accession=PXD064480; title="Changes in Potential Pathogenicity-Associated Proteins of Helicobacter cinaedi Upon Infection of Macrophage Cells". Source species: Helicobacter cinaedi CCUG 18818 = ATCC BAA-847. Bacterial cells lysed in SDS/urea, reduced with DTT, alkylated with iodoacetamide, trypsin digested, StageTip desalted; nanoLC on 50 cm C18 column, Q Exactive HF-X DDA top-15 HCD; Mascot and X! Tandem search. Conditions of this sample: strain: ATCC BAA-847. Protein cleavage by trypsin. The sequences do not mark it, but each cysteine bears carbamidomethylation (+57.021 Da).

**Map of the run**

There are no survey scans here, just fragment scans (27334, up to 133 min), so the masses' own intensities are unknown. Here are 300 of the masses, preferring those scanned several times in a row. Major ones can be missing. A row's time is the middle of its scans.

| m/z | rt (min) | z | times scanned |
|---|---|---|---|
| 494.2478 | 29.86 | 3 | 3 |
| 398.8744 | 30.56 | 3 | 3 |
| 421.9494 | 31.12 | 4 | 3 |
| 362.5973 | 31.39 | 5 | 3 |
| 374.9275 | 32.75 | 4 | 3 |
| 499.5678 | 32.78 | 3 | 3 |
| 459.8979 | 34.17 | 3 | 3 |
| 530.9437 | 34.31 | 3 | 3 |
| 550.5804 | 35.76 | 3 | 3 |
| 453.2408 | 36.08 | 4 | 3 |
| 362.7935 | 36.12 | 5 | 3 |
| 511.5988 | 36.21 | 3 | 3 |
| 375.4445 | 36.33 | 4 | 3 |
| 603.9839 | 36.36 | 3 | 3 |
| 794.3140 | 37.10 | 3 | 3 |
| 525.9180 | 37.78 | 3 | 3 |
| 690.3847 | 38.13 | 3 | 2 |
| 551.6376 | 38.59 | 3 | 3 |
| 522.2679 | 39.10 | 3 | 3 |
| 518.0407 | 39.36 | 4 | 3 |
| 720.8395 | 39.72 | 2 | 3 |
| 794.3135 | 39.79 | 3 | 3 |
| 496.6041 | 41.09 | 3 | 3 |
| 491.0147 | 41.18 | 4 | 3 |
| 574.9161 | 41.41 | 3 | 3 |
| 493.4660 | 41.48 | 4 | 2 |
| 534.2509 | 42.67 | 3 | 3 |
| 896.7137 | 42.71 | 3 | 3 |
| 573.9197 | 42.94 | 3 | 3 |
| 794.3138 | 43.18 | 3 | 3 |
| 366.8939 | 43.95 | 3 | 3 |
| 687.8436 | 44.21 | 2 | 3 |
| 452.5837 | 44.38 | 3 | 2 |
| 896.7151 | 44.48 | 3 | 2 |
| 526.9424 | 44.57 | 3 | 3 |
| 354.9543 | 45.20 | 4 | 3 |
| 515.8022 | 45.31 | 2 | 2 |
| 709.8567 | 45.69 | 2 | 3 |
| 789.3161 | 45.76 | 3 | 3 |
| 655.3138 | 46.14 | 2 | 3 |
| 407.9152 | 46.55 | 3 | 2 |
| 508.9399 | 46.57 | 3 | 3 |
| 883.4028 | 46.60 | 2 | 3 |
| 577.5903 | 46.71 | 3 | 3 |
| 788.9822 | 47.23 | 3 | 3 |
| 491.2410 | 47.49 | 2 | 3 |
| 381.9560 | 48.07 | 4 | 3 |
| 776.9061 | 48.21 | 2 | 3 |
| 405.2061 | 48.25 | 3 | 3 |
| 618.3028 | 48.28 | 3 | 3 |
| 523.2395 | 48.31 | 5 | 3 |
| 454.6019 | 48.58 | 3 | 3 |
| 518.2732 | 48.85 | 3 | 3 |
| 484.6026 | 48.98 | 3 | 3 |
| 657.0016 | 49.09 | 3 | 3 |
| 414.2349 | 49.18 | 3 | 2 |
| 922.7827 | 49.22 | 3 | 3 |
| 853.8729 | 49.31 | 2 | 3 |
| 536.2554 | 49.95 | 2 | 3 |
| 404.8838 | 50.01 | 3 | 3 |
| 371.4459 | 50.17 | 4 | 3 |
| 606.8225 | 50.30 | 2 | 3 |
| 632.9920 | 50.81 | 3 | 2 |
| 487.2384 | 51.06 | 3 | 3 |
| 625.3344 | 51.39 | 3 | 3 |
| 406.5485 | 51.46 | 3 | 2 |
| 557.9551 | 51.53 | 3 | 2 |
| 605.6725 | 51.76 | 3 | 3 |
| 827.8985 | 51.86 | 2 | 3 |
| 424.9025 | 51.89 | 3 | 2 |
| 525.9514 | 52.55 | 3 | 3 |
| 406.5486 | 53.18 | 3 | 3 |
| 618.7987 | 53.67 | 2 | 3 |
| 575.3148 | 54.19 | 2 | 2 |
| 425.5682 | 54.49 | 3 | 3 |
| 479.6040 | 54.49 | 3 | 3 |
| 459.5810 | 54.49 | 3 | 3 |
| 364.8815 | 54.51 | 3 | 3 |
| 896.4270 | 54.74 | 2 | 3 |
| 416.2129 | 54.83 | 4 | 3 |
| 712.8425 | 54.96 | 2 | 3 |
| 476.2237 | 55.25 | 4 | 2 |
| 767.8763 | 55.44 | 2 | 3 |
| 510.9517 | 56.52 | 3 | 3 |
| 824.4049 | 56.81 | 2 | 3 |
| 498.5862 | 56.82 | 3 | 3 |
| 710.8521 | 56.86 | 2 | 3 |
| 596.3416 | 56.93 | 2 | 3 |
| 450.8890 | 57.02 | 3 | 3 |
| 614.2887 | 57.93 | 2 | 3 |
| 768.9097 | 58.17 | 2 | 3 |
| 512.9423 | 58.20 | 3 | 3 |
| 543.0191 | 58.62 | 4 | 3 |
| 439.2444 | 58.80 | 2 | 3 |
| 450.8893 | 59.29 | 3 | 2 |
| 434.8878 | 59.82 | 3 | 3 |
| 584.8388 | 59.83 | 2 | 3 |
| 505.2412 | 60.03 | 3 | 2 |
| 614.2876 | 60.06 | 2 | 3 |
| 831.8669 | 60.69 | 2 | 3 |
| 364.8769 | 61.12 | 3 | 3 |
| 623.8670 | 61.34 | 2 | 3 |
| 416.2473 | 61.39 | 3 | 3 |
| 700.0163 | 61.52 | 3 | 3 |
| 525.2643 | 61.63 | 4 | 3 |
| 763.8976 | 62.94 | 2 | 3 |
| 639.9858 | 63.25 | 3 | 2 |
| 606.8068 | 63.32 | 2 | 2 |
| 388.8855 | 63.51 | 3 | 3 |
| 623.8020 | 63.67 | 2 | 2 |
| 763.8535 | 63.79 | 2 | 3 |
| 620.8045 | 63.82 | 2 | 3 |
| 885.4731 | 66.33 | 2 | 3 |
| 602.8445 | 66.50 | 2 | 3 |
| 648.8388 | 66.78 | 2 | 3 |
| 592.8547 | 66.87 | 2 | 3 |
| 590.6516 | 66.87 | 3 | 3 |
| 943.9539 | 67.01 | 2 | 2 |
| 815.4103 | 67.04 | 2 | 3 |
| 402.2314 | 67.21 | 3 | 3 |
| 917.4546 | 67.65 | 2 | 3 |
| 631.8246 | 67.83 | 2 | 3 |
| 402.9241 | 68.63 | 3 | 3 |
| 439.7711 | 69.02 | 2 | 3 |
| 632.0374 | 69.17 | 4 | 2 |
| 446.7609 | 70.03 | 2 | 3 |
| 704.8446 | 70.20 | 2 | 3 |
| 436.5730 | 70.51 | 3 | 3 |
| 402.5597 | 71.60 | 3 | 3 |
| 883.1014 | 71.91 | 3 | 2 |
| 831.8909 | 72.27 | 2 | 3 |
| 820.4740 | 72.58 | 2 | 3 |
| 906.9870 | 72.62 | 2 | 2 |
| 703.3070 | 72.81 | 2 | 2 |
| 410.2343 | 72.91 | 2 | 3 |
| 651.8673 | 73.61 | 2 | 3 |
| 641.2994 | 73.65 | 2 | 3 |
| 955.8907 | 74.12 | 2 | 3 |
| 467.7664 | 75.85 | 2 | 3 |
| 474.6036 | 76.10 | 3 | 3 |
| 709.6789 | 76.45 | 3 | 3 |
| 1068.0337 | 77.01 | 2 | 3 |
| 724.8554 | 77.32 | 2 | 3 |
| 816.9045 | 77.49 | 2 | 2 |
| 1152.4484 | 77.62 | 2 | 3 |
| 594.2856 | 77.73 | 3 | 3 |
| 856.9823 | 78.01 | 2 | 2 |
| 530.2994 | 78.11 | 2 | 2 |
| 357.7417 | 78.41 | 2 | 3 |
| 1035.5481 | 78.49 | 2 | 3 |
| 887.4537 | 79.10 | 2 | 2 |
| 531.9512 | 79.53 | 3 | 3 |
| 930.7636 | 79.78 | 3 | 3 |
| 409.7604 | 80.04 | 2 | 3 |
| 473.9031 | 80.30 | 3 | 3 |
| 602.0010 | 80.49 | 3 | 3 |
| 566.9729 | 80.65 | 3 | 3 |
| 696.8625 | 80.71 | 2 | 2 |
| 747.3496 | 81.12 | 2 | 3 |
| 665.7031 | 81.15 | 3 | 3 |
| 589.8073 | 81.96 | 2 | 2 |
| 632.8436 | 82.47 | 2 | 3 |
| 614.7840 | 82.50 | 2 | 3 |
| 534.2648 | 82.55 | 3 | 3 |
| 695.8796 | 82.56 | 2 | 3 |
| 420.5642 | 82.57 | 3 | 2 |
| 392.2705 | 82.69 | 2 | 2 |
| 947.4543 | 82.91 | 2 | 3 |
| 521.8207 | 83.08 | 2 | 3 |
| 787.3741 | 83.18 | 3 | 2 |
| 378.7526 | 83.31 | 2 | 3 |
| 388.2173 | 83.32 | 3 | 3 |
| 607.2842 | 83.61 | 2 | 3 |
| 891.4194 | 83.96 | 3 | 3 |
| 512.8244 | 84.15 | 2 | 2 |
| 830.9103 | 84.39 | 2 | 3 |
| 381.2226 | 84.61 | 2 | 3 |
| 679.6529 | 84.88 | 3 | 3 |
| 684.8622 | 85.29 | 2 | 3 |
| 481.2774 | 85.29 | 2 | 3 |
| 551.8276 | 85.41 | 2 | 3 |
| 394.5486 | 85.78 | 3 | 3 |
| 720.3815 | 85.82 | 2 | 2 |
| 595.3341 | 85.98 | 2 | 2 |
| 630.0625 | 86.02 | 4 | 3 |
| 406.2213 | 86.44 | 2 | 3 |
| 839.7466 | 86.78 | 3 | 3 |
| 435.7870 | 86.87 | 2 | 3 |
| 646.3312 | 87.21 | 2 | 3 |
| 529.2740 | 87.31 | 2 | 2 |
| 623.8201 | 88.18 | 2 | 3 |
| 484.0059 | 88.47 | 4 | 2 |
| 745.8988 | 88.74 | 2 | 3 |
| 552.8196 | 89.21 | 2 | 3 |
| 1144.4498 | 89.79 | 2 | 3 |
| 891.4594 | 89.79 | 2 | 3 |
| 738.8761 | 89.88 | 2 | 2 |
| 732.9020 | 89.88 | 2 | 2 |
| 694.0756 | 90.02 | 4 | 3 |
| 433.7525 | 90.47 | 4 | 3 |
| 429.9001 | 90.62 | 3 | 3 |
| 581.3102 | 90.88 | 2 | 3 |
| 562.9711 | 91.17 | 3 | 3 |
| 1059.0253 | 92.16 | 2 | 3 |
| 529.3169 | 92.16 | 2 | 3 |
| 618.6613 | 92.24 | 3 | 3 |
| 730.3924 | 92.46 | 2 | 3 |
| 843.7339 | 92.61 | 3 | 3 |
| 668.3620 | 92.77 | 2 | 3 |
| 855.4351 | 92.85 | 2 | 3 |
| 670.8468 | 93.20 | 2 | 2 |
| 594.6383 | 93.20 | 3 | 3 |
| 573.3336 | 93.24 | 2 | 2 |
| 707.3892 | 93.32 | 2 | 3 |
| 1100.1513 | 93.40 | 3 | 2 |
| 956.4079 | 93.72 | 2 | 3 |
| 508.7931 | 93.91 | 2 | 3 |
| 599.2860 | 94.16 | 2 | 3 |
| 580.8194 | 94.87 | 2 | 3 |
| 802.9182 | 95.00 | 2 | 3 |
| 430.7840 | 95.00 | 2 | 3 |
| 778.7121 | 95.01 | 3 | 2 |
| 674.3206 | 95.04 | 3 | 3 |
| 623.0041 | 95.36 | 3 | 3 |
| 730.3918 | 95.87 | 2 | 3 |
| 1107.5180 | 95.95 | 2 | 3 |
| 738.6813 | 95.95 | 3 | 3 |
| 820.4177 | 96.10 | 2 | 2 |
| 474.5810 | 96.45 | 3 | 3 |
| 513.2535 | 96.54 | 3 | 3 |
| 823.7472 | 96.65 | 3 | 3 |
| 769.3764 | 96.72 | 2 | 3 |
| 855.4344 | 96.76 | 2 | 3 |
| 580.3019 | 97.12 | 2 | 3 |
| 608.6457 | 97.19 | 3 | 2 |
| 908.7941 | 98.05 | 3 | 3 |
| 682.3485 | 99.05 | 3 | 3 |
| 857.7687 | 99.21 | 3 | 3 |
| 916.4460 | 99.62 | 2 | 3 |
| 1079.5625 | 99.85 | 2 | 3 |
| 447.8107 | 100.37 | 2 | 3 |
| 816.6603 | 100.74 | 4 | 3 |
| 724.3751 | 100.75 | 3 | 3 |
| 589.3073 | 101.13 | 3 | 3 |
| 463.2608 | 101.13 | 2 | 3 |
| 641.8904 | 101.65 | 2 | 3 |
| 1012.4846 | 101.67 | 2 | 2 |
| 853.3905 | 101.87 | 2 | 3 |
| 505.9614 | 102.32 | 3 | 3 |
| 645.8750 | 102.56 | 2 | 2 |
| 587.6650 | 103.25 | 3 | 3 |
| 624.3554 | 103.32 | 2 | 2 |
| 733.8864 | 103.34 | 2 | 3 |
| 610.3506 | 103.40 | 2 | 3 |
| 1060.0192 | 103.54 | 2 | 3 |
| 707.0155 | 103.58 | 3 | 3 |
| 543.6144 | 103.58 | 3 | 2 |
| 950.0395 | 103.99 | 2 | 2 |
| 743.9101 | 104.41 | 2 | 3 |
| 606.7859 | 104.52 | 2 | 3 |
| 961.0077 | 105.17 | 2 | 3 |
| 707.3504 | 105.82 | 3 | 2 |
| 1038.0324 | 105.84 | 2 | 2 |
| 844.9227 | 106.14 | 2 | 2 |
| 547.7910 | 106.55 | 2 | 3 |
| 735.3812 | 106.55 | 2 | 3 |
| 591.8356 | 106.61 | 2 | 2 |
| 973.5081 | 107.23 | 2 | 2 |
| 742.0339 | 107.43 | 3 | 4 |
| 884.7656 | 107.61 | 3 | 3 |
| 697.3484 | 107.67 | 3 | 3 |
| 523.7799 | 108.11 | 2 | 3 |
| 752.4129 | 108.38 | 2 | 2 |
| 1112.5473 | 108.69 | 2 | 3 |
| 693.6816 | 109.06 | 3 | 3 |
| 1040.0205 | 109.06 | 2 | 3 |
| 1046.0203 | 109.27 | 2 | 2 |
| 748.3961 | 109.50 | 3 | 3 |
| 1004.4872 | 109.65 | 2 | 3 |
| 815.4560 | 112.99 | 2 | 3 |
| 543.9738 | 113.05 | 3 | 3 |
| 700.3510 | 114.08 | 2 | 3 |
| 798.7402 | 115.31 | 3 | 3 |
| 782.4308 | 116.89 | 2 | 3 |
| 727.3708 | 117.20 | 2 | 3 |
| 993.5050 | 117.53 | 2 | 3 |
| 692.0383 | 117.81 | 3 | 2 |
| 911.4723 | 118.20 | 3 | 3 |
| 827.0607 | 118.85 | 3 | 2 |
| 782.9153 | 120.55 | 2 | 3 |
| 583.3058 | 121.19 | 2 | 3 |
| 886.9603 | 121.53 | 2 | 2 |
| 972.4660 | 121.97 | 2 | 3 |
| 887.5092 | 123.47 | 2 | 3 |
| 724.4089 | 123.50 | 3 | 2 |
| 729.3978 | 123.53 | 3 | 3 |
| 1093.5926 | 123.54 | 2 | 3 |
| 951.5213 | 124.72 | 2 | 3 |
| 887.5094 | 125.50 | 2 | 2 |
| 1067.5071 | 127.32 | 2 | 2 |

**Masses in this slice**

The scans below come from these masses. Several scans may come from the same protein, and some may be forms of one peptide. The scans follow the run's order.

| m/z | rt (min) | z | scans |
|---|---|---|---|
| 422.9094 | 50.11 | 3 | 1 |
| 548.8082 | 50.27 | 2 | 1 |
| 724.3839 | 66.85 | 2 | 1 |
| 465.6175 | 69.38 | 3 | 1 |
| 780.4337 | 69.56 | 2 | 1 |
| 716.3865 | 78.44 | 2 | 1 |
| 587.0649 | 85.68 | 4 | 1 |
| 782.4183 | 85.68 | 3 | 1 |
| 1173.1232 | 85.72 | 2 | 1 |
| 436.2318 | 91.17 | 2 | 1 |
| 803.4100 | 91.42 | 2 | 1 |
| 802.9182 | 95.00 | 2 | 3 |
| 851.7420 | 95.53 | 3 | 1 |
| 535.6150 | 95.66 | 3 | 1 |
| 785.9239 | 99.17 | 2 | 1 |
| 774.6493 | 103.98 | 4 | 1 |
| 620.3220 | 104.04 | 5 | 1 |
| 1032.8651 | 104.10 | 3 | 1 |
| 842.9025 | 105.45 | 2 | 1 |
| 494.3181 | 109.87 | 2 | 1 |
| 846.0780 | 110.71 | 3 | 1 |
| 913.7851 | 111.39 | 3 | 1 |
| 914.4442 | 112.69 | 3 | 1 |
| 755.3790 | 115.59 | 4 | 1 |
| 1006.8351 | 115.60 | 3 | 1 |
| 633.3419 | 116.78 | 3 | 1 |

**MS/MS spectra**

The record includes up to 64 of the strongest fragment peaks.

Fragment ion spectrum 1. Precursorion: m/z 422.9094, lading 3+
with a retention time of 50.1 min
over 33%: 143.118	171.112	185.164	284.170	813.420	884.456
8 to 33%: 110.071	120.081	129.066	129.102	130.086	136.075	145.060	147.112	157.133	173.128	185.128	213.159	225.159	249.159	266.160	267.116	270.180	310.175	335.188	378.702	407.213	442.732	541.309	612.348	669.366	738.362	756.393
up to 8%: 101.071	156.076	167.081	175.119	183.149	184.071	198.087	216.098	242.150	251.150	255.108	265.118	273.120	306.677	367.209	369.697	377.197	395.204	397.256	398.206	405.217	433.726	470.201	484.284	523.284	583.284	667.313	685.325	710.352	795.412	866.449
Assignments: {"147.112": "y1+", "284.170": "y2+", "397.256": "y3+", "484.284": "y4+", "541.309": "y5+", "612.348": "y6+", "306.677": "y6++", "669.366": "y7+", "335.188": "y7++", "756.393": "y8+", "378.702": "y8++", "813.420": "y9+", "407.213": "y9++", "884.456": "y10+", "442.732": "y10++", "171.112": "b2+", "270.180": "b3+", "129.102": "y1-H2O+", "130.086": "y1-NH3+", "266.160": "y2-H2O+", "369.697": "y8-H2O++", "795.412": "y9-H2O+", "398.206": "y9-H2O++", "866.449": "y10-H2O+", "433.726": "y10-H2O++", "143.118": "a2+", "101.071": "internal-AG-CO", "129.066": "internal-AG", "145.060": "internal-GS", "157.133": "internal-IA-CO", "185.128": "internal-IA", "185.164": "internal-LV-CO", "198.087": "internal-AGS-H2O", "213.159": "internal-LV", "216.098": "internal-AGS", "242.150": "internal-IAG", "251.150": "internal-IH", "273.120": "internal-AGSG", "395.204": "internal-GSIH", "110.071": "immonium H"}
Best match: GLVIAGSGAGSIHK
Probability correct: 99%
Protein: Probable L-asparaginase (ansB, A0AAI8MKV6)

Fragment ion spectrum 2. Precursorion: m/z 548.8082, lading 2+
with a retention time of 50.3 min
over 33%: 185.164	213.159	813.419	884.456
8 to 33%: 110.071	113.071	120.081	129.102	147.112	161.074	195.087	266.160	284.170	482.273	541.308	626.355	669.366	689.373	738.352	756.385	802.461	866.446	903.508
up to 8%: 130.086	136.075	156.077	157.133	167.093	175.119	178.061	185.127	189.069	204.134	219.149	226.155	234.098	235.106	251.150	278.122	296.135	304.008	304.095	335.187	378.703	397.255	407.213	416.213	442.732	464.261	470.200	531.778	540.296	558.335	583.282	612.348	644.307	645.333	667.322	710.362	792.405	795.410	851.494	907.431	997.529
Against scan 1, the neutral mass is about 170.10 Da lighter. Shared peaks include scan 1's y6+, y7+, y7++, y8++, y9+, y9++, y10+ and y10++.
Assignments: {"147.112": "y1+", "284.170": "y2+", "397.255": "y3+", "541.308": "y5+", "612.348": "y6+", "669.366": "y7+", "335.187": "y7++", "378.703": "y8++", "813.419": "y9+", "407.213": "y9++", "884.456": "y10+", "442.732": "y10++", "213.159": "b2+", "129.102": "y1-H2O+", "130.086": "y1-NH3+", "266.160": "y2-H2O+", "795.410": "y9-H2O+", "866.446": "y10-H2O+", "185.164": "a2+", "540.296": "prec-NH3++", "157.133": "internal-IA-CO", "185.127": "internal-IA", "251.150": "internal-IH", "110.071": "immonium H"}
Best match: VIAGSGAGSIHK
Probability correct: 99%
Protein: Probable L-asparaginase (ansB, A0AAI8MKV6)

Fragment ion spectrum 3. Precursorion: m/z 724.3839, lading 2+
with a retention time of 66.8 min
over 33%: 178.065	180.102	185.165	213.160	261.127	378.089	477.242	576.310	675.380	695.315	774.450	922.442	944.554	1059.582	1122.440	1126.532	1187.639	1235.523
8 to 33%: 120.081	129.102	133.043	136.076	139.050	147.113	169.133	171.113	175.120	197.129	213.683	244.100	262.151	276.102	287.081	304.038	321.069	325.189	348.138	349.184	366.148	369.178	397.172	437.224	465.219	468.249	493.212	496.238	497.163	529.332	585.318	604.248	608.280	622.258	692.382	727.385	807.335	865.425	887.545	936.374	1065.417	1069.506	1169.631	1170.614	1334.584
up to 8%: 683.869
Assignments: {"175.120": "y1+", "262.151": "y2+", "349.184": "y3+", "477.242": "y4+", "576.310": "y5+", "675.380": "y6+", "774.450": "y7+", "944.554": "y9+", "1059.582": "y10+", "1187.639": "y11+", "261.127": "b2+", "1169.631": "y11-H2O+", "1170.614": "y11-NH3+", "585.318": "y11-H2O++", "197.129": "b2-CH4SO+", "325.189": "b3-CH4SO+", "692.382": "prec-CH4SO++"}
Best match: LM[Oxidation]QN[Deamidated]GLVVVQSSR
Probability correct: 99%
Protein: Probable L-asparaginase (ansB, A0AAI8MKV6)

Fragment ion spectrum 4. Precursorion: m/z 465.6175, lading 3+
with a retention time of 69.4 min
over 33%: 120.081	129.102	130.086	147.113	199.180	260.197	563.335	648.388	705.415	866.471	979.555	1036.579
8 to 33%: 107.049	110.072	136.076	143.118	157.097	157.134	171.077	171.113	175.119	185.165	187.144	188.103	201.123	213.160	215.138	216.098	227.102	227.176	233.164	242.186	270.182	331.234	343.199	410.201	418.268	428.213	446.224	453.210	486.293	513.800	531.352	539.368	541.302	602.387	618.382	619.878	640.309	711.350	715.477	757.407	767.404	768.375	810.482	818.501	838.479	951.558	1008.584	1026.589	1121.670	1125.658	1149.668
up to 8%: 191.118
Assignments: {"147.113": "y1+", "260.197": "y2+", "486.293": "y4+", "757.407": "y7+", "1026.589": "y9+", "513.800": "y9++", "1125.658": "y10+", "563.335": "y10++", "619.878": "y11++", "648.388": "y12++", "157.097": "b2+", "270.182": "b3+", "130.086": "y1-NH3+", "1008.584": "y9-H2O+", "129.102": "a2+", "242.186": "a3+"}
Best match: VGIVLRPSSPELK
Probability correct: 99%
Protein: NAD kinase (nadK, A0ABN0B8Z0)

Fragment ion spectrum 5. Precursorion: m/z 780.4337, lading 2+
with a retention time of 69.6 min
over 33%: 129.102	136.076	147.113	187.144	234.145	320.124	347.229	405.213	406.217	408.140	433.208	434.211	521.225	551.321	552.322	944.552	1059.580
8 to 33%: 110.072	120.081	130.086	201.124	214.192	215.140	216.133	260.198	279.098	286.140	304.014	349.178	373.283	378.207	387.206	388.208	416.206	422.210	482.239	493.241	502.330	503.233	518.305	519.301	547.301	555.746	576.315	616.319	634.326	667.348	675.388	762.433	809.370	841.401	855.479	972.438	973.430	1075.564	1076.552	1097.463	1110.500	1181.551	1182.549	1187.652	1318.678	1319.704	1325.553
Relative to scan 3, this peptide measures about 112.10 Da heavier. Shared peaks include scan 3's y3+, y5+, y6+, y9+, y10+ and y11+.
Assignments: {"349.178": "y3+", "576.315": "y5+", "675.388": "y6+", "944.552": "y9+", "1059.580": "y10+", "1187.652": "y11+", "1318.678": "y12+", "616.319": "b5+", "214.192": "a2+"}
Best match: KLMQN[Deamidated]GLVVVQSSR
Probability correct: 90%
Protein: Probable L-asparaginase (ansB, A0AAI8MKV6)

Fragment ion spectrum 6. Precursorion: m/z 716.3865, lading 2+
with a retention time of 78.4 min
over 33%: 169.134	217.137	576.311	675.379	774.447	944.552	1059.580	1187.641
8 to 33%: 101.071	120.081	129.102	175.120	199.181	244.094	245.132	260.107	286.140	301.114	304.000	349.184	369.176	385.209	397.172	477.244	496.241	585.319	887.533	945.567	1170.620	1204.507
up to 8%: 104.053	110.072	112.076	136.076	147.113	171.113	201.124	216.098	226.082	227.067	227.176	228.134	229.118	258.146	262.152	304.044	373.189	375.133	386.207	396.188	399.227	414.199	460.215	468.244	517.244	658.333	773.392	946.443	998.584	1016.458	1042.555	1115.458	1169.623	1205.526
Relative to scan 3, the neutral mass is about 15.99 Da lighter. Recurring here: that scan's y3+, y4+, y5+, y6+, y7+, y9+, y10+ and y11+. Shifted by that mass: scan 3's b2+ to 245.132.
Assignments: {"175.120": "y1+", "262.152": "y2+", "349.184": "y3+", "477.244": "y4+", "576.311": "y5+", "675.379": "y6+", "774.447": "y7+", "887.533": "y8+", "944.552": "y9+", "1059.580": "y10+", "1187.641": "y11+", "245.132": "b2+", "373.189": "b3+", "1170.620": "b11+", "460.215": "y4-NH3+", "1042.555": "y10-NH3+", "1169.623": "y11-H2O+", "585.319": "y11-H2O++", "217.137": "a2+", "171.113": "internal-GL", "216.098": "internal-QS", "228.134": "internal-VQ", "244.094": "internal-QN[Deamidated]", "260.107": "internal-MQ", "286.140": "internal-N[Deamidated]GL", "301.114": "internal-QN[Deamidated]G", "375.133": "internal-MQN[Deamidated]", "385.209": "internal-N[Deamidated]GLV", "414.199": "internal-QN[Deamidated]GL", "101.071": "immonium Q", "104.053": "immonium M"}
Best match: LMQN[Deamidated]GLVVVQSSR
Probability correct: 99%
Protein: Probable L-asparaginase (ansB, A0AAI8MKV6)

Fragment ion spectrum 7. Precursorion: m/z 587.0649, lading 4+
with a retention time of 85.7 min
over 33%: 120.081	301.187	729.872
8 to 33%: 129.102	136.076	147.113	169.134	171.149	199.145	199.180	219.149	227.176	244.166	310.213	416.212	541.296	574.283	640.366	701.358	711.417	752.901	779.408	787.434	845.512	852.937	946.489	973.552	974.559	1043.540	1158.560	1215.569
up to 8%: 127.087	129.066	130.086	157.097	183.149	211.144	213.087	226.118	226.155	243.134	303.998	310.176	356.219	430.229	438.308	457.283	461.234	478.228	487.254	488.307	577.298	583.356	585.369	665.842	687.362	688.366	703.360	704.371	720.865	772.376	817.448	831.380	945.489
Assignments: {"147.113": "y1+", "244.166": "y2+", "301.187": "y3+", "416.212": "y4+", "487.254": "y5+", "574.283": "y6+", "687.362": "y7+", "430.229": "y9++", "946.489": "y10+", "1043.540": "y11+", "665.842": "y13++", "701.358": "y14++", "729.872": "y15++", "779.408": "y16++", "852.937": "y17++", "541.296": "b5+", "640.366": "b6+", "787.434": "b7+", "129.102": "y1-H2O+", "130.086": "y1-NH3+", "226.155": "y2-H2O+", "720.865": "y15-H2O++", "129.066": "internal-GA", "157.097": "internal-VG", "183.149": "internal-PI-CO", "211.144": "internal-PI", "310.213": "internal-PIV", "438.308": "internal-KPIV", "457.283": "internal-PIVF", "120.081": "immonium F", "688.366": "y7+ isotope"}
Best match: SDKPIVFVGAMRPSTALSADGPK as its M+1 isotope
Probability correct: 99%
Protein: Probable L-asparaginase (ansB, A0AAI8MKV6)

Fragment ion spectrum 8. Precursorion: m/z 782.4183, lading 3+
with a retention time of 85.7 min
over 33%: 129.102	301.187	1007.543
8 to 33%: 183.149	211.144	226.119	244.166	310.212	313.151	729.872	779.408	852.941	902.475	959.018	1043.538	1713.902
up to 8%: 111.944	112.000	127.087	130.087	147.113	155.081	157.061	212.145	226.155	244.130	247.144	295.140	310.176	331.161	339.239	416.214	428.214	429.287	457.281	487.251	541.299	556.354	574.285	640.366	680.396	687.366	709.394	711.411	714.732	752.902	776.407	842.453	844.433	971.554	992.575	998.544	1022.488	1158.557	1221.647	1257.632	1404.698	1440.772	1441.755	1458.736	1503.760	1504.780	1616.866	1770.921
Assignments: {"147.113": "y1+", "244.166": "y2+", "301.187": "y3+", "416.214": "y4+", "487.251": "y5+", "244.130": "y5++", "574.285": "y6+", "687.366": "y7+", "1043.538": "y11+", "1458.736": "y15+", "729.872": "y15++", "779.408": "y16++", "852.941": "y17++", "902.475": "y18++", "959.018": "y19++", "1007.543": "y20++", "714.732": "y21+++", "331.161": "b3+", "428.214": "b4+", "541.299": "b5+", "640.366": "b6+", "129.102": "y1-H2O+", "130.087": "y1-NH3+", "226.155": "y2-H2O+", "844.433": "y17-NH3++", "998.544": "y20-H2O++", "313.151": "b3-H2O+", "776.407": "prec-NH3+++", "127.087": "internal-GP-CO", "155.081": "internal-GP", "183.149": "internal-PI-CO", "211.144": "internal-PI", "247.144": "internal-VF", "310.212": "internal-PIV", "339.239": "internal-KPI", "457.281": "internal-PIVF", "556.354": "internal-PIVFV"}
Best match: SDKPIVFVGAMRPSTALSADGPK as its M+1 isotope
Probability correct: 99%
Protein: Probable L-asparaginase (ansB, A0AAI8MKV6)

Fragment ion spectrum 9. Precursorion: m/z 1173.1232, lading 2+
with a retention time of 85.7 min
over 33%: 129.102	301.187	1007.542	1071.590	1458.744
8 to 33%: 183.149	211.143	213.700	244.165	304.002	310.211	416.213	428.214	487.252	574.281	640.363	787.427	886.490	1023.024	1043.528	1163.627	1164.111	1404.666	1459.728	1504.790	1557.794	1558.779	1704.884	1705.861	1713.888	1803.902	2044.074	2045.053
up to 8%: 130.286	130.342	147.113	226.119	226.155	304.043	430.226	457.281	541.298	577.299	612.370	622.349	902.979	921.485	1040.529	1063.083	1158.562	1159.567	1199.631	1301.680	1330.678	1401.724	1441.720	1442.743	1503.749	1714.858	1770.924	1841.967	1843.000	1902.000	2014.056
Assignments: {"147.113": "y1+", "244.165": "y2+", "301.187": "y3+", "416.213": "y4+", "487.252": "y5+", "574.281": "y6+", "1043.528": "y11+", "1199.631": "y12+", "1330.678": "y13+", "1401.724": "y14+", "1458.744": "y15+", "1557.794": "y16+", "1704.884": "y17+", "2014.056": "y20+", "1007.542": "y20++", "1071.590": "y21++", "428.214": "b4+", "541.298": "b5+", "640.363": "b6+", "787.427": "b7+", "886.490": "b8+", "1301.680": "b12+", "1770.924": "b17+", "2044.074": "b20+", "129.102": "y1-H2O+", "226.155": "y2-H2O+", "1441.720": "y15-NH3+", "1063.083": "y21-NH3++", "622.349": "b6-H2O+", "612.370": "a6+", "1163.627": "prec-H2O++", "1164.111": "prec-NH3++", "183.149": "internal-PI-CO", "211.143": "internal-PI", "310.211": "internal-PIV", "457.281": "internal-PIVF"}
Best match: SDKPIVFVGAMRPSTALSADGPK as its M+1 isotope
Probability correct: 99%
Protein: Probable L-asparaginase (ansB, A0AAI8MKV6)

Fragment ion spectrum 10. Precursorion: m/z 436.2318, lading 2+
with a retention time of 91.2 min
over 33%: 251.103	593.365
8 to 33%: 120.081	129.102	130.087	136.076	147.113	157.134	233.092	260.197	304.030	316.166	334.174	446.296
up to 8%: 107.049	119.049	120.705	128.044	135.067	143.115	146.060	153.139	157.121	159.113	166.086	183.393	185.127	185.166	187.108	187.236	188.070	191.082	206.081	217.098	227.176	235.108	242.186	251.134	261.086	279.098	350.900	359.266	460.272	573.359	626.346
Assignments: {"147.113": "y1+", "260.197": "y2+", "359.266": "y3+", "446.296": "y4+", "593.365": "y5+", "279.098": "b2+", "129.102": "y1-H2O+", "130.087": "y1-NH3+", "242.186": "y2-H2O+", "261.086": "b2-H2O+", "251.103": "a2+", "159.113": "internal-SV-CO", "187.108": "internal-SV", "217.098": "internal-FS-H2O", "235.108": "internal-FS", "316.166": "internal-FSV-H2O", "334.174": "internal-FSV", "120.081": "immonium F", "136.076": "immonium Y"}
Best match: DYFSVLK
Probability correct: 99%
Protein: NAD kinase (nadK, A0ABN0B8Z0)

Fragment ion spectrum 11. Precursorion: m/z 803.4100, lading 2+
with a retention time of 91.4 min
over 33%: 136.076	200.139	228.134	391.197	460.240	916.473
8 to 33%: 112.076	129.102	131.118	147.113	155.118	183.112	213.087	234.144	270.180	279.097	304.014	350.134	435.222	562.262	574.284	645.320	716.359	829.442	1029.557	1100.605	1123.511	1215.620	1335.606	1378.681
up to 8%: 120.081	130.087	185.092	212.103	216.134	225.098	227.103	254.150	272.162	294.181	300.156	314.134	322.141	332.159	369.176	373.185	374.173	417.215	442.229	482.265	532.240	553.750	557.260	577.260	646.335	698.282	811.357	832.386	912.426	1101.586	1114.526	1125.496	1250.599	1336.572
Assignments: {"147.113": "y1+", "234.144": "y2+", "460.240": "y4+", "574.284": "y5+", "645.320": "y6+", "716.359": "y7+", "829.442": "y8+", "916.473": "y9+", "1029.557": "y10+", "1215.620": "y12+", "1378.681": "y13+", "228.134": "b2+", "391.197": "b3+", "577.260": "b5+", "129.102": "y1-H2O+", "130.087": "y1-NH3+", "216.134": "y2-H2O+", "442.229": "y4-H2O+", "557.260": "y5-NH3+", "373.185": "b3-H2O+", "374.173": "b3-NH3+", "200.139": "a2+", "212.103": "internal-NP", "227.103": "internal-PE", "254.150": "internal-AIS-H2O", "272.162": "internal-AIS", "279.097": "internal-YN[Deamidated]", "300.156": "internal-N[Deamidated]AI", "314.134": "internal-PES", "350.134": "internal-YN[Deamidated]A", "136.076": "immonium Y"}
Best match: NLYN[Deamidated]AISLAANPESK
Probability correct: 98%
Protein: Probable L-asparaginase (ansB, A0AAI8MKV6)

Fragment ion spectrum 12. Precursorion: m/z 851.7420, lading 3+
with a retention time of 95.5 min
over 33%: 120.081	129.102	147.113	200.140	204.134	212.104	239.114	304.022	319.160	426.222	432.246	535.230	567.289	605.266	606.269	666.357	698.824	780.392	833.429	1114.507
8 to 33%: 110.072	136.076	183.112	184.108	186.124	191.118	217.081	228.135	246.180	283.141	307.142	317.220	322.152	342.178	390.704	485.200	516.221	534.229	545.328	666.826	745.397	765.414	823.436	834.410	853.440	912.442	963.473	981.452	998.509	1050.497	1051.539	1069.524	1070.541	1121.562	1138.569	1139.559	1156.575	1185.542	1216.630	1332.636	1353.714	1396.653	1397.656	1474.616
Assignments: {"147.113": "y1+", "204.134": "y2+", "319.160": "y3+", "432.246": "y4+", "545.328": "y5+", "765.414": "y7+", "912.442": "y8+", "1114.507": "y10+", "1185.542": "y11+", "1396.653": "y13+", "698.824": "y13++", "1050.497": "y20++", "239.114": "b2+", "567.289": "b5+", "666.357": "b6+", "780.392": "b7+", "390.704": "b7++", "426.222": "b8++", "998.509": "b9+", "1156.575": "b11+", "129.102": "y1-H2O+", "186.124": "y2-H2O+", "963.473": "y9-CH4SO+", "1332.636": "y13-CH4SO+", "666.826": "y13-CH4SO++", "322.152": "b3-H2O+", "833.429": "b8-H2O+", "834.410": "b8-NH3+", "1051.539": "b10-H2O+", "1138.569": "b11-H2O+", "1139.559": "b11-NH3+", "184.108": "internal-PN-CO", "200.140": "internal-LN-CO", "212.104": "internal-PN", "228.135": "internal-LN", "283.141": "internal-PNA", "485.200": "internal-PNASD", "110.072": "immonium H", "120.081": "immonium F", "136.076": "immonium Y", "1397.656": "y13+ isotope"}
Best match: THTLNVNAFASPNASDM[Oxidation]GYILDGK as its M+1 isotope
Probability correct: 99%
Protein: Probable L-asparaginase (ansB, A0AAI8MKV6)

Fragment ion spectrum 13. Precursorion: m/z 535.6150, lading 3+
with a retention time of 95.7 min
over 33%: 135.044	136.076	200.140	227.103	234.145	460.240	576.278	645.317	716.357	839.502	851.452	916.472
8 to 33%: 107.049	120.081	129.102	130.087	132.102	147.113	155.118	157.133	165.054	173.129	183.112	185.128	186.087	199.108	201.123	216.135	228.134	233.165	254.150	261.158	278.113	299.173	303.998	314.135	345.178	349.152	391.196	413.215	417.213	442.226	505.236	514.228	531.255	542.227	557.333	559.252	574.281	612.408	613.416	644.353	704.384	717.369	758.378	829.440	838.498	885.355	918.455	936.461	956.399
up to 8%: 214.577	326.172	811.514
Relative to scan 11, this peptide measures about 0.98 Da lighter. The peaks in common include that scan's y1+, y2+, y4+, y5+, y6+, y7+, y8+ and y9+. Shifted by that mass: that scan's b5+ to 576.278.
Assignments: {"147.113": "y1+", "234.145": "y2+", "460.240": "y4+", "574.281": "y5+", "645.317": "y6+", "716.357": "y7+", "829.440": "y8+", "916.472": "y9+", "228.134": "b2+", "391.196": "b3+", "505.236": "b4+", "576.278": "b5+", "129.102": "y1-H2O+", "130.087": "y1-NH3+", "216.135": "y2-H2O+", "345.178": "y3-H2O+", "442.226": "y4-H2O+", "559.252": "b5-NH3+", "758.378": "b7-H2O+", "200.140": "a2+", "157.133": "internal-AI-CO", "173.129": "internal-IS-CO", "183.112": "internal-IS-H2O", "185.128": "internal-AI", "186.087": "internal-NA", "199.108": "internal-PE-CO", "201.123": "internal-IS", "227.103": "internal-PE", "278.113": "internal-YN", "299.173": "internal-NAI", "314.135": "internal-PES", "349.152": "internal-YNA", "136.076": "immonium Y"}
Best match: NLYNAISLAANPESK
Probability correct: 99%
Protein: Probable L-asparaginase (ansB, A0AAI8MKV6)

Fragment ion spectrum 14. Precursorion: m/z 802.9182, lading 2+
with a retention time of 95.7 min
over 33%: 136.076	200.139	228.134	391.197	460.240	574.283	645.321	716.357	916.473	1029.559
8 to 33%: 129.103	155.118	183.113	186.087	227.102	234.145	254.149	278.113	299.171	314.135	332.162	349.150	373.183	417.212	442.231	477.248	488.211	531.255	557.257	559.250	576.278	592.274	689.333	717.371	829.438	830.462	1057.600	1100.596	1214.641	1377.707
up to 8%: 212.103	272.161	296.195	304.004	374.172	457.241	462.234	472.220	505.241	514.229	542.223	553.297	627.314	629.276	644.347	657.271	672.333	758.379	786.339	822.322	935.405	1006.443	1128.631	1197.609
The same neutral mass as scan 13, at another charge and at about the same time. Recurring here: scan 13's b5+, y2+, y4+, y5+, y6+, y7+, y8+ and y9+.
Assignments: {"234.145": "y2+", "460.240": "y4+", "574.283": "y5+", "645.321": "y6+", "716.357": "y7+", "829.438": "y8+", "916.473": "y9+", "1029.559": "y10+", "1100.596": "y11+", "1214.641": "y12+", "1377.707": "y13+", "228.134": "b2+", "391.197": "b3+", "505.241": "b4+", "576.278": "b5+", "129.103": "y1-H2O+", "442.231": "y4-H2O+", "557.257": "y5-NH3+", "627.314": "y6-H2O+", "1197.609": "y12-NH3+", "373.183": "b3-H2O+", "374.172": "b3-NH3+", "488.211": "b4-NH3+", "559.250": "b5-NH3+", "672.333": "b6-NH3+", "758.379": "b7-H2O+", "200.139": "a2+", "477.248": "a4+", "186.087": "internal-NA", "212.103": "internal-NP", "227.102": "internal-PE", "254.149": "internal-AIS-H2O", "272.161": "internal-AIS", "278.113": "internal-YN", "299.171": "internal-NAI", "314.135": "internal-PES", "349.150": "internal-YNA", "462.234": "internal-LYNA", "136.076": "immonium Y"}
Best match: NLYNAISLAANPESK
Probability correct: 99%
Protein: Probable L-asparaginase (ansB, A0AAI8MKV6)

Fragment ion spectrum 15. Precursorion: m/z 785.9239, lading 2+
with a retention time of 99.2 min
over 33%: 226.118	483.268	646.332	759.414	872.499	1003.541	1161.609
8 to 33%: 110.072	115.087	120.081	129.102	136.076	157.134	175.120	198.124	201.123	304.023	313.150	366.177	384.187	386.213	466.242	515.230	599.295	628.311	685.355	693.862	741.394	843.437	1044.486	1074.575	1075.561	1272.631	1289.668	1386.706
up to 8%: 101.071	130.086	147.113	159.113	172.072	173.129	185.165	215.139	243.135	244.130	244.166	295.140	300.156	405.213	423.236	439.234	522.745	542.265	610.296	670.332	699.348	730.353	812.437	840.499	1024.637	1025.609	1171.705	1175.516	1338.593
Assignments: {"175.120": "y1+", "386.213": "y3+", "483.268": "y4+", "646.332": "y5+", "759.414": "y6+", "872.499": "y7+", "1003.541": "y8+", "1074.575": "y9+", "1161.609": "y10+", "1289.668": "y11+", "693.862": "y12++", "699.348": "b7+", "812.437": "b8+", "466.242": "y4-NH3+", "1272.631": "y11-NH3+", "685.355": "y12-NH3++", "741.394": "y13-H2O++", "157.134": "a2+", "198.124": "internal-PQ-CO", "226.118": "internal-PQ", "295.140": "internal-PQS-H2O", "313.150": "internal-PQS", "384.187": "internal-PQSA", "515.230": "internal-PQSAM", "628.311": "internal-PQSAML", "101.071": "immonium Q", "136.076": "immonium Y"}
Best match: ALPQSAMLIYPPNR
Probability correct: 99%
Protein: NAD kinase (nadK, A0ABN0B8Z0)

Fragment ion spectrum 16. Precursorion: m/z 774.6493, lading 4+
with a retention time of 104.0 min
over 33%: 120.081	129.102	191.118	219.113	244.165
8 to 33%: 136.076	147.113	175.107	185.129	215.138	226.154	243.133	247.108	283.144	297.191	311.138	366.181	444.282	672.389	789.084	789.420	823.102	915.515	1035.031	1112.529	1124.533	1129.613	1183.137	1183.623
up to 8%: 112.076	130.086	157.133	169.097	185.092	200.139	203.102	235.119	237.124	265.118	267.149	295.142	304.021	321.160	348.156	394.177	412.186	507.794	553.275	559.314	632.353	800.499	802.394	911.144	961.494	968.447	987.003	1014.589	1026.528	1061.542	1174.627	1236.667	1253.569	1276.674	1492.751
Assignments: {"147.113": "y1+", "244.165": "y2+", "444.282": "y4+", "559.314": "y5+", "672.389": "y6+", "915.515": "y8+", "1014.589": "y9+", "507.794": "y9++", "1129.613": "y10+", "1276.674": "y11+", "1492.751": "y13+", "1035.031": "y18++", "1183.137": "y21++", "789.084": "y21+++", "219.113": "b2+", "366.181": "b3+", "129.102": "y1-H2O+", "130.086": "y1-NH3+", "226.154": "y2-H2O+", "802.394": "y14-NH3++", "1026.528": "y18-NH3++", "191.118": "a2+", "169.097": "internal-PA", "175.107": "internal-TT-CO", "185.092": "internal-TT-H2O", "200.139": "internal-AK", "203.102": "internal-TT", "215.138": "internal-TL", "235.119": "internal-PH", "237.124": "internal-YT-CO", "247.108": "internal-YT-H2O", "265.118": "internal-YT", "267.149": "internal-FF-CO", "283.144": "internal-FY-CO", "295.142": "internal-FF", "297.191": "internal-PAK", "311.138": "internal-FY", "394.177": "internal-FYT-H2O", "412.186": "internal-FYT", "632.353": "internal-PAKPHT", "120.081": "immonium F", "136.076": "immonium Y", "789.420": "y21+++ isotope"}
Best match: AFFYTTPAKPHTLQSEFDVDKLDSLPK
Probability correct: 99%
Protein: Probable L-asparaginase (ansB, A0AAI8MKV6)

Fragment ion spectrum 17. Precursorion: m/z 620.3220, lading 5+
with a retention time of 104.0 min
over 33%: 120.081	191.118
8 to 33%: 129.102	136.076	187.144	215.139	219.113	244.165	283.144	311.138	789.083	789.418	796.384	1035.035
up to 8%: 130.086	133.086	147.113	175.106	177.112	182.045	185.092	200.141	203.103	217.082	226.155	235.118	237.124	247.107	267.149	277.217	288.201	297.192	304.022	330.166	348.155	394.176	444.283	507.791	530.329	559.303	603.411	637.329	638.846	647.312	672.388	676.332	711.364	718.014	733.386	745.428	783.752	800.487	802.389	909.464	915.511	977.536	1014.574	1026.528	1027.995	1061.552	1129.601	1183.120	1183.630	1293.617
Assignments: {"147.113": "y1+", "244.165": "y2+", "444.283": "y4+", "559.303": "y5+", "672.388": "y6+", "800.487": "y7+", "915.511": "y8+", "1014.574": "y9+", "507.791": "y9++", "1129.601": "y10+", "638.846": "y11++", "1035.035": "y18++", "1183.120": "y21++", "789.083": "y21+++", "219.113": "b2+", "129.102": "y1-H2O+", "130.086": "y1-NH3+", "226.155": "y2-H2O+", "802.389": "y14-NH3++", "909.464": "y16-NH3++", "1026.528": "y18-NH3++", "191.118": "a2+", "175.106": "internal-TT-CO", "185.092": "internal-TT-H2O", "187.144": "internal-TL-CO", "200.141": "internal-AK", "203.103": "internal-TT", "215.139": "internal-TL", "217.082": "internal-SE", "235.118": "internal-PH", "283.144": "internal-FY-CO", "297.192": "internal-PAK", "311.138": "internal-FY", "120.081": "immonium F", "136.076": "immonium Y", "789.418": "y21+++ isotope", "1183.630": "y21++ isotope"}
Best match: AFFYTTPAKPHTLQSEFDVDKLDSLPK as its M+2 isotope
Probability correct: 99%
Protein: Probable L-asparaginase (ansB, A0AAI8MKV6)

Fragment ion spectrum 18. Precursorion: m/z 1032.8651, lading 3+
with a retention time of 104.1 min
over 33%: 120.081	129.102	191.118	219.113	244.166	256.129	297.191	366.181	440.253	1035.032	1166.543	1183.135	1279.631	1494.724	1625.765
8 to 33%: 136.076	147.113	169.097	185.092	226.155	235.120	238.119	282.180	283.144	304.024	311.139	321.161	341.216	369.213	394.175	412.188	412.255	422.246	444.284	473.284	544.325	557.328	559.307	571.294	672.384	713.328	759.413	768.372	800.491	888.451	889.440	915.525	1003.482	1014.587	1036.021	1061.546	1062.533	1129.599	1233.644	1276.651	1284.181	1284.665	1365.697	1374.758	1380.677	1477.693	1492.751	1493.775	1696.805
Assignments: {"147.113": "y1+", "244.166": "y2+", "444.284": "y4+", "559.307": "y5+", "672.384": "y6+", "800.491": "y7+", "915.525": "y8+", "1014.587": "y9+", "1129.599": "y10+", "1492.751": "y13+", "1035.032": "y18++", "1183.135": "y21++", "1233.644": "y22++", "1284.181": "y23++", "1365.697": "y24++", "219.113": "b2+", "366.181": "b3+", "129.102": "y1-H2O+", "226.155": "y2-H2O+", "713.328": "b6-H2O+", "191.118": "a2+", "169.097": "internal-PA", "235.120": "internal-PH", "283.144": "internal-FY-CO", "297.191": "internal-PAK", "311.139": "internal-FY", "394.175": "internal-FYT-H2O", "412.188": "internal-FYT", "120.081": "immonium F", "136.076": "immonium Y"}
Best match: AFFYTTPAKPHTLQSEFDVDKLDSLPK as its M+1 isotope
Probability correct: 99%
Protein: Probable L-asparaginase (ansB, A0AAI8MKV6)

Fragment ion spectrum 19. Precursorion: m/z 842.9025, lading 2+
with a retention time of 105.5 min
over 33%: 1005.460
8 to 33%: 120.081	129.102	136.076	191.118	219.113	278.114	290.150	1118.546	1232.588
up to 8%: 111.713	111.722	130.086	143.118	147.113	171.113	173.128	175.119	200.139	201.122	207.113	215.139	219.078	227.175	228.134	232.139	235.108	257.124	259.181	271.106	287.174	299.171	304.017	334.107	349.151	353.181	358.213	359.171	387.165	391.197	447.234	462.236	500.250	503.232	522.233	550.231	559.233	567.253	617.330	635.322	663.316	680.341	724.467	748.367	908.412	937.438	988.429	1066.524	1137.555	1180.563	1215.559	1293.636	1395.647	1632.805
Assignments: {"175.119": "y1+", "232.139": "y2+", "447.234": "y4+", "617.330": "y6+", "748.367": "y7+", "908.412": "y8+", "1005.460": "y9+", "503.232": "y9++", "1118.546": "y10+", "1232.588": "y11+", "1395.647": "y12+", "219.113": "b2+", "290.150": "b3+", "567.253": "b5+", "680.341": "b6+", "937.438": "b8+", "988.429": "y9-NH3+", "1215.559": "y11-NH3+", "550.231": "b5-NH3+", "663.316": "b6-NH3+", "191.118": "a2+", "143.118": "internal-GI-CO", "171.113": "internal-GI", "200.139": "internal-NL-CO", "207.113": "internal-AY-CO", "228.134": "internal-NL", "235.108": "internal-AY", "278.114": "internal-YN", "349.151": "internal-AYN", "391.197": "internal-YNL", "462.236": "internal-AYNL", "559.233": "internal-PCMGI", "120.081": "immonium F", "136.076": "immonium Y"}
Best match: AFAYNLPCMGINTGR
Probability correct: 99%
Protein: NAD kinase (nadK, A0ABN0B8Z0)

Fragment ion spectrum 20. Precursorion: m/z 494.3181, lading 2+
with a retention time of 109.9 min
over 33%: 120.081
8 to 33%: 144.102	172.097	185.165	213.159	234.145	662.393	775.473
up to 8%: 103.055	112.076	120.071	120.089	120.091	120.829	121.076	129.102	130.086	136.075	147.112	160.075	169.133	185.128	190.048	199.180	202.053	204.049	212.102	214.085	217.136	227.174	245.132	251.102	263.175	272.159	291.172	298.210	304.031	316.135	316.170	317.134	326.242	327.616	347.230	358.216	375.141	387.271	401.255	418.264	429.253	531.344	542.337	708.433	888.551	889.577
Assignments: {"147.112": "y1+", "234.145": "y2+", "347.230": "y3+", "418.264": "y4+", "531.344": "y5+", "662.393": "y6+", "775.473": "y7+", "888.551": "y8+", "213.159": "b2+", "326.242": "b3+", "129.102": "y1-H2O+", "130.086": "y1-NH3+", "185.165": "a2+", "272.159": "internal-ALS", "298.210": "internal-LAL", "316.170": "internal-MLA", "358.216": "internal-LLM", "429.253": "internal-LMLA"}
Best match: VLLMLALSK
Probability correct: 99%
Protein: Probable L-asparaginase (ansB, A0AAI8MKV6)

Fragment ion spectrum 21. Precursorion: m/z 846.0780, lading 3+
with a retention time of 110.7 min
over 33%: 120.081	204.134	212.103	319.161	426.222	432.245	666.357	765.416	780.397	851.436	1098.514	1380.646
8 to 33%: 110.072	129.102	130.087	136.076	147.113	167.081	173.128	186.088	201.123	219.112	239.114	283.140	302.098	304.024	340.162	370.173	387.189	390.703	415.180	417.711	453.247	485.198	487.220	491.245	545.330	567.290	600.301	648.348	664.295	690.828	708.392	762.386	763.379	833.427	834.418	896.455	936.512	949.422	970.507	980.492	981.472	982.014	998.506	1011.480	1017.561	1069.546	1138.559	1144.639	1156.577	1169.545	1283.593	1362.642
Assignments: {"147.113": "y1+", "204.134": "y2+", "319.161": "y3+", "432.245": "y4+", "545.330": "y5+", "708.392": "y6+", "765.416": "y7+", "896.455": "y8+", "1011.480": "y9+", "1098.514": "y10+", "1169.545": "y11+", "1283.593": "y12+", "1380.646": "y13+", "690.828": "y13++", "239.114": "b2+", "340.162": "b3+", "453.247": "b4+", "567.290": "b5+", "666.357": "b6+", "780.397": "b7+", "390.703": "b7++", "851.436": "b8+", "426.222": "b8++", "998.506": "b9+", "1069.546": "b10+", "1156.577": "b11+", "763.379": "b15++", "129.102": "y1-H2O+", "130.087": "y1-NH3+", "1362.642": "y13-H2O+", "648.348": "b6-H2O+", "762.386": "b7-H2O+", "833.427": "b8-H2O+", "834.418": "b8-NH3+", "417.711": "b8-NH3++", "980.492": "b9-H2O+", "981.472": "b9-NH3+", "491.245": "b9-NH3++", "1138.559": "b11-H2O+", "970.507": "a9+", "186.088": "internal-NA", "212.103": "internal-PN", "219.112": "internal-AF", "283.140": "internal-PNA", "370.173": "internal-ASPN", "485.198": "internal-PNASD", "110.072": "immonium H", "120.081": "immonium F", "136.076": "immonium Y"}
Best match: THTLNVNAFASPNASDMGYILDGK
Probability correct: 99%
Protein: Probable L-asparaginase (ansB, A0AAI8MKV6)

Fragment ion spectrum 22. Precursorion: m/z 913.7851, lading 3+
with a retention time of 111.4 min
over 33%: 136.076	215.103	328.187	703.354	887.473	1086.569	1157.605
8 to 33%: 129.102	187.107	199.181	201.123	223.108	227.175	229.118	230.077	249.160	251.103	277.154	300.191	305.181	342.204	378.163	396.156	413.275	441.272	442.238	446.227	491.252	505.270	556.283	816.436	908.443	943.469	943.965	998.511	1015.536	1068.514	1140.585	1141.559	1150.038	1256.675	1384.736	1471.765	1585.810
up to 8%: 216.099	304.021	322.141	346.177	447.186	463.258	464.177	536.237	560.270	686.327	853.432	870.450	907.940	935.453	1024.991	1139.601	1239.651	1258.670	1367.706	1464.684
Assignments: {"305.181": "y3+", "442.238": "y4+", "556.283": "y5+", "703.354": "y6+", "816.436": "y7+", "887.473": "y8+", "1015.536": "y9+", "1086.569": "y10+", "1157.605": "y11+", "1256.675": "y12+", "1384.736": "y13+", "1471.765": "y14+", "1585.810": "y15+", "907.940": "y17++", "943.469": "y18++", "1024.991": "y19++", "1068.514": "y20++", "1150.038": "y21++", "215.103": "b2+", "328.187": "b3+", "441.272": "b4+", "129.102": "y1-H2O+", "686.327": "y6-NH3+", "870.450": "y8-NH3+", "998.511": "y9-NH3+", "1139.601": "y11-H2O+", "1140.585": "y11-NH3+", "1239.651": "y12-NH3+", "1367.706": "y13-NH3+", "187.107": "a2+", "300.191": "a3+", "413.275": "a4+", "199.181": "internal-IL-CO", "201.123": "internal-DI-CO", "216.099": "internal-SQ", "223.108": "internal-YS-CO", "227.175": "internal-IL", "229.118": "internal-DI", "230.077": "internal-ND", "249.160": "internal-LY-CO", "251.103": "internal-YS", "277.154": "internal-LY", "322.141": "internal-SYA", "342.204": "internal-DIL", "464.177": "internal-YAND", "505.270": "internal-DILY", "136.076": "immonium Y", "908.443": "y17++ isotope", "943.965": "y18++ isotope"}
Best match: VDILYSYANDNSQVAAQALFNHGTK
Probability correct: 99%
Protein: Probable L-asparaginase (ansB, A0AAI8MKV6)

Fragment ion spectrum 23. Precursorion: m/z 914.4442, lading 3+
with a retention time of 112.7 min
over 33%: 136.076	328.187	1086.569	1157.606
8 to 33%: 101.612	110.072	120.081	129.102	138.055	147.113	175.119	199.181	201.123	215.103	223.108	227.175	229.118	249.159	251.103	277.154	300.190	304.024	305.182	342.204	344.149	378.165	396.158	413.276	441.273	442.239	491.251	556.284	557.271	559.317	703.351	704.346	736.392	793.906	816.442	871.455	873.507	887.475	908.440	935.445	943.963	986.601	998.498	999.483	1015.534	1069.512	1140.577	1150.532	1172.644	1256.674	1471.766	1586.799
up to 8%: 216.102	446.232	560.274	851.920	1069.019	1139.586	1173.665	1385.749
Assignments: {"147.113": "y1+", "305.182": "y3+", "442.239": "y4+", "556.284": "y5+", "703.351": "y6+", "816.442": "y7+", "887.475": "y8+", "1015.534": "y9+", "1086.569": "y10+", "1157.606": "y11+", "1256.674": "y12+", "1471.766": "y14+", "736.392": "y14++", "1586.799": "y15+", "793.906": "y15++", "908.440": "y17++", "943.963": "y18++", "1150.532": "y21++", "215.103": "b2+", "328.187": "b3+", "441.273": "b4+", "129.102": "y1-H2O+", "998.498": "y9-NH3+", "1139.586": "y11-H2O+", "1140.577": "y11-NH3+", "935.445": "y18-NH3++", "300.190": "a3+", "413.276": "a4+", "199.181": "internal-IL-CO", "201.123": "internal-DI-CO", "223.108": "internal-YS-CO", "227.175": "internal-IL", "229.118": "internal-DI", "249.159": "internal-LY-CO", "251.103": "internal-YS", "277.154": "internal-LY", "342.204": "internal-DIL", "110.072": "immonium H", "120.081": "immonium F", "136.076": "immonium Y"}
Best match: VDILYSYANDN[Deamidated]SQVAAQALFNHGTK as its M+1 isotope
Probability correct: 85%
Other possibilities: another sequence or form 15%
Protein: Probable L-asparaginase (ansB, A0AAI8MKV6)

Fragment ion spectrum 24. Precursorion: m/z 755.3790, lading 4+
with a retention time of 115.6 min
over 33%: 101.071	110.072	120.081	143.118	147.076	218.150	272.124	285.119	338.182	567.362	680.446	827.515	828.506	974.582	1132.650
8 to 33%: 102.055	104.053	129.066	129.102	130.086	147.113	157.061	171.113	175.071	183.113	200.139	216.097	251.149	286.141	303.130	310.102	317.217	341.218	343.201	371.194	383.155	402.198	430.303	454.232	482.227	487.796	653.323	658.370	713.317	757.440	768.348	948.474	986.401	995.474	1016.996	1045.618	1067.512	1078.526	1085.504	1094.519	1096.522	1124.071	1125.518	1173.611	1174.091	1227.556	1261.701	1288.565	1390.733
Assignments: {"147.113": "y1+", "218.150": "y2+", "317.217": "y3+", "430.303": "y4+", "567.362": "y5+", "680.446": "y6+", "827.515": "y7+", "974.582": "y8+", "487.796": "y8++", "1045.618": "y9+", "1132.650": "y10+", "1261.701": "y11+", "1390.733": "y12+", "948.474": "y17++", "1016.996": "y18++", "1067.512": "y19++", "1124.071": "y20++", "175.071": "b2+", "303.130": "b3+", "402.198": "b4+", "129.102": "y1-H2O+", "130.086": "y1-NH3+", "200.139": "y2-H2O+", "157.061": "b2-H2O+", "285.119": "b3-H2O+", "147.076": "a2+", "143.118": "internal-VA-CO", "171.113": "internal-VA", "216.097": "internal-SQ", "251.149": "internal-LH", "272.124": "internal-VDG", "371.194": "internal-VDGV", "101.071": "immonium Q", "102.055": "immonium E", "104.053": "immonium M", "110.072": "immonium H", "120.081": "immonium F"}
Best match: SSQVDGVVITHGTDTMEESAFFLHLVAK
Probability correct: 99%
Protein: Probable L-asparaginase (ansB, A0AAI8MKV6)

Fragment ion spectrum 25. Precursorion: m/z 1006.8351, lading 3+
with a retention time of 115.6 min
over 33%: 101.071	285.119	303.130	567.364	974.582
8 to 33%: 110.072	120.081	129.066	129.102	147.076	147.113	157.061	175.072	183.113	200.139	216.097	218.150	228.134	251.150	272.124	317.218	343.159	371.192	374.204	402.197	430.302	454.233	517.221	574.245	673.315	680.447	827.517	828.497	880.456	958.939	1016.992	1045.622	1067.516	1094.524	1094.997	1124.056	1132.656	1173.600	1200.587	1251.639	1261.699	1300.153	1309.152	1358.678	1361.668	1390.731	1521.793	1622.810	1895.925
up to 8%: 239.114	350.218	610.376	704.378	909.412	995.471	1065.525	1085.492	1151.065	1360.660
Same neutral mass as scan 24, at another charge and at about the same time. Recurring here: that scan's y8+, y9+, y10+, y11+, y12+, y18++, y19++ and y20++.
Assignments: {"147.113": "y1+", "218.150": "y2+", "317.218": "y3+", "430.302": "y4+", "567.364": "y5+", "680.447": "y6+", "827.517": "y7+", "974.582": "y8+", "1045.622": "y9+", "1132.656": "y10+", "1261.699": "y11+", "1390.731": "y12+", "1521.793": "y13+", "1622.810": "y14+", "1895.925": "y17+", "1016.992": "y18++", "1067.516": "y19++", "1124.056": "y20++", "1173.600": "y21++", "1251.639": "y23++", "1309.152": "y24++", "1358.678": "y25++", "175.072": "b2+", "303.130": "b3+", "402.197": "b4+", "517.221": "b5+", "574.245": "b6+", "673.315": "b7+", "129.102": "y1-H2O+", "200.139": "y2-H2O+", "1300.153": "y24-H2O++", "157.061": "b2-H2O+", "285.119": "b3-H2O+", "147.076": "a2+", "374.204": "a4+", "216.097": "internal-SQ", "228.134": "internal-QV", "239.114": "internal-TH", "251.150": "internal-LH", "272.124": "internal-VDG", "343.159": "internal-QVD", "350.218": "internal-HLV", "371.192": "internal-VDGV", "101.071": "immonium Q", "110.072": "immonium H", "120.081": "immonium F"}
Best match: SSQVDGVVITHGTDTMEESAFFLHLVAK
Probability correct: 99%
Protein: Probable L-asparaginase (ansB, A0AAI8MKV6)

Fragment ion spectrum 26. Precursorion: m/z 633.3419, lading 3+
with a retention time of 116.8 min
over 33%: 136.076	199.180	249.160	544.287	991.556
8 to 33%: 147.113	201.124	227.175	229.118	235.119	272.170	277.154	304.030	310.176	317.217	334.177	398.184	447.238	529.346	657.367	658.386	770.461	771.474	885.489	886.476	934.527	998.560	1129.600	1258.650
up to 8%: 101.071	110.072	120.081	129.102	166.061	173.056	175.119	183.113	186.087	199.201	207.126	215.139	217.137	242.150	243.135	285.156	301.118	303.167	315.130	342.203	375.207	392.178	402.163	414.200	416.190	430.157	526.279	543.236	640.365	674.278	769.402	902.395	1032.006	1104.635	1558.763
Assignments: {"147.113": "y1+", "310.176": "y2+", "447.238": "y3+", "544.287": "y4+", "657.367": "y5+", "770.461": "y6+", "885.489": "y7+", "998.560": "y8+", "1129.600": "y9+", "1258.650": "y10+", "1558.763": "y13+", "227.175": "b2+", "640.365": "b6+", "769.402": "b7+", "129.102": "y1-H2O+", "526.279": "y4-H2O+", "199.180": "a2+", "173.056": "internal-DG", "186.087": "internal-GQ", "201.124": "internal-ID-CO", "207.126": "internal-PH-CO", "229.118": "internal-ID", "235.119": "internal-PH", "315.130": "internal-GQE", "342.203": "internal-IID", "398.184": "internal-PHY", "414.200": "internal-IDGQ", "430.157": "internal-DGQE", "101.071": "immonium Q", "110.072": "immonium H", "136.076": "immonium Y"}
Best match: LIIDGQEMLDILPHYK
Probability correct: 99%
Protein: NAD kinase (nadK, A0ABN0B8Z0)

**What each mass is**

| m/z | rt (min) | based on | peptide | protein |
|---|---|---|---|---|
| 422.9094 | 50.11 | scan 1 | GLVIAGSGAGSIHK | ansB |
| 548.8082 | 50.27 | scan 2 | VIAGSGAGSIHK | ansB |
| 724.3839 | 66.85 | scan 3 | LM[Oxidation]QN[Deamidated]GLVVVQSSR | ansB |
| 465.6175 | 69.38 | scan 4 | VGIVLRPSSPELK | nadK |
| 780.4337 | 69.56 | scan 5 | KLMQN[Deamidated]GLVVVQSSR | ansB |
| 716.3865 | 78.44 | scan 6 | LMQN[Deamidated]GLVVVQSSR | ansB |
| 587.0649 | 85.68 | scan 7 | SDKPIVFVGAMRPSTALSADGPK as its M+1 isotope | ansB |
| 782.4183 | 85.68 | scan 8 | SDKPIVFVGAMRPSTALSADGPK as its M+1 isotope | ansB |
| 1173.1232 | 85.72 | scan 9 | SDKPIVFVGAMRPSTALSADGPK as its M+1 isotope | ansB |
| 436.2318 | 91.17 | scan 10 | DYFSVLK | nadK |
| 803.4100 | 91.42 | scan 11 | NLYN[Deamidated]AISLAANPESK | ansB |
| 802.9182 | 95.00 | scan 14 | NLYNAISLAANPESK | ansB |
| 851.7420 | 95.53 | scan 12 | THTLNVNAFASPNASDM[Oxidation]GYILDGK as its M+1 isotope | ansB |
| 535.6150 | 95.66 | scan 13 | NLYNAISLAANPESK | ansB |
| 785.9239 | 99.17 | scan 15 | ALPQSAMLIYPPNR | nadK |
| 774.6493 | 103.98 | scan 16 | AFFYTTPAKPHTLQSEFDVDKLDSLPK | ansB |
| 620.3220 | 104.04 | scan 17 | AFFYTTPAKPHTLQSEFDVDKLDSLPK as its M+2 isotope | ansB |
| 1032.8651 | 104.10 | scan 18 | AFFYTTPAKPHTLQSEFDVDKLDSLPK as its M+1 isotope | ansB |
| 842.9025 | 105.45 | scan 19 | AFAYNLPCMGINTGR | nadK |
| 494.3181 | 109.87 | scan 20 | VLLMLALSK | ansB |
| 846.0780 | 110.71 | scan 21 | THTLNVNAFASPNASDMGYILDGK | ansB |
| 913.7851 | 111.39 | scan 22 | VDILYSYANDNSQVAAQALFNHGTK | ansB |
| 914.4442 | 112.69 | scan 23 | VDILYSYANDN[Deamidated]SQVAAQALFNHGTK as its M+1 isotope | ansB |
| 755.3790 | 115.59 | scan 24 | SSQVDGVVITHGTDTMEESAFFLHLVAK | ansB |
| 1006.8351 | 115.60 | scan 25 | SSQVDGVVITHGTDTMEESAFFLHLVAK | ansB |
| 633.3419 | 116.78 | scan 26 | LIIDGQEMLDILPHYK | nadK |

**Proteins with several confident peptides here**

- Scans 1, 2, 3, 5, 6, 7, 8, 9, 11, 12, 13, 14, 16, 17, 18, 20, 21, 22, 23, 24 and 25: 11 peptides of Probable L-asparaginase (ansB, A0AAI8MKV6). These scans cover residues 130-195, 216-305, 313-326 and 356-364 of its 378 residues.
- Scans 4, 10, 15, 19 and 26: 5 peptides of NAD kinase (nadK, A0ABN0B8Z0). These scans cover residues 17-29, 89-103, 248-263 and 268-288 of its 297 residues.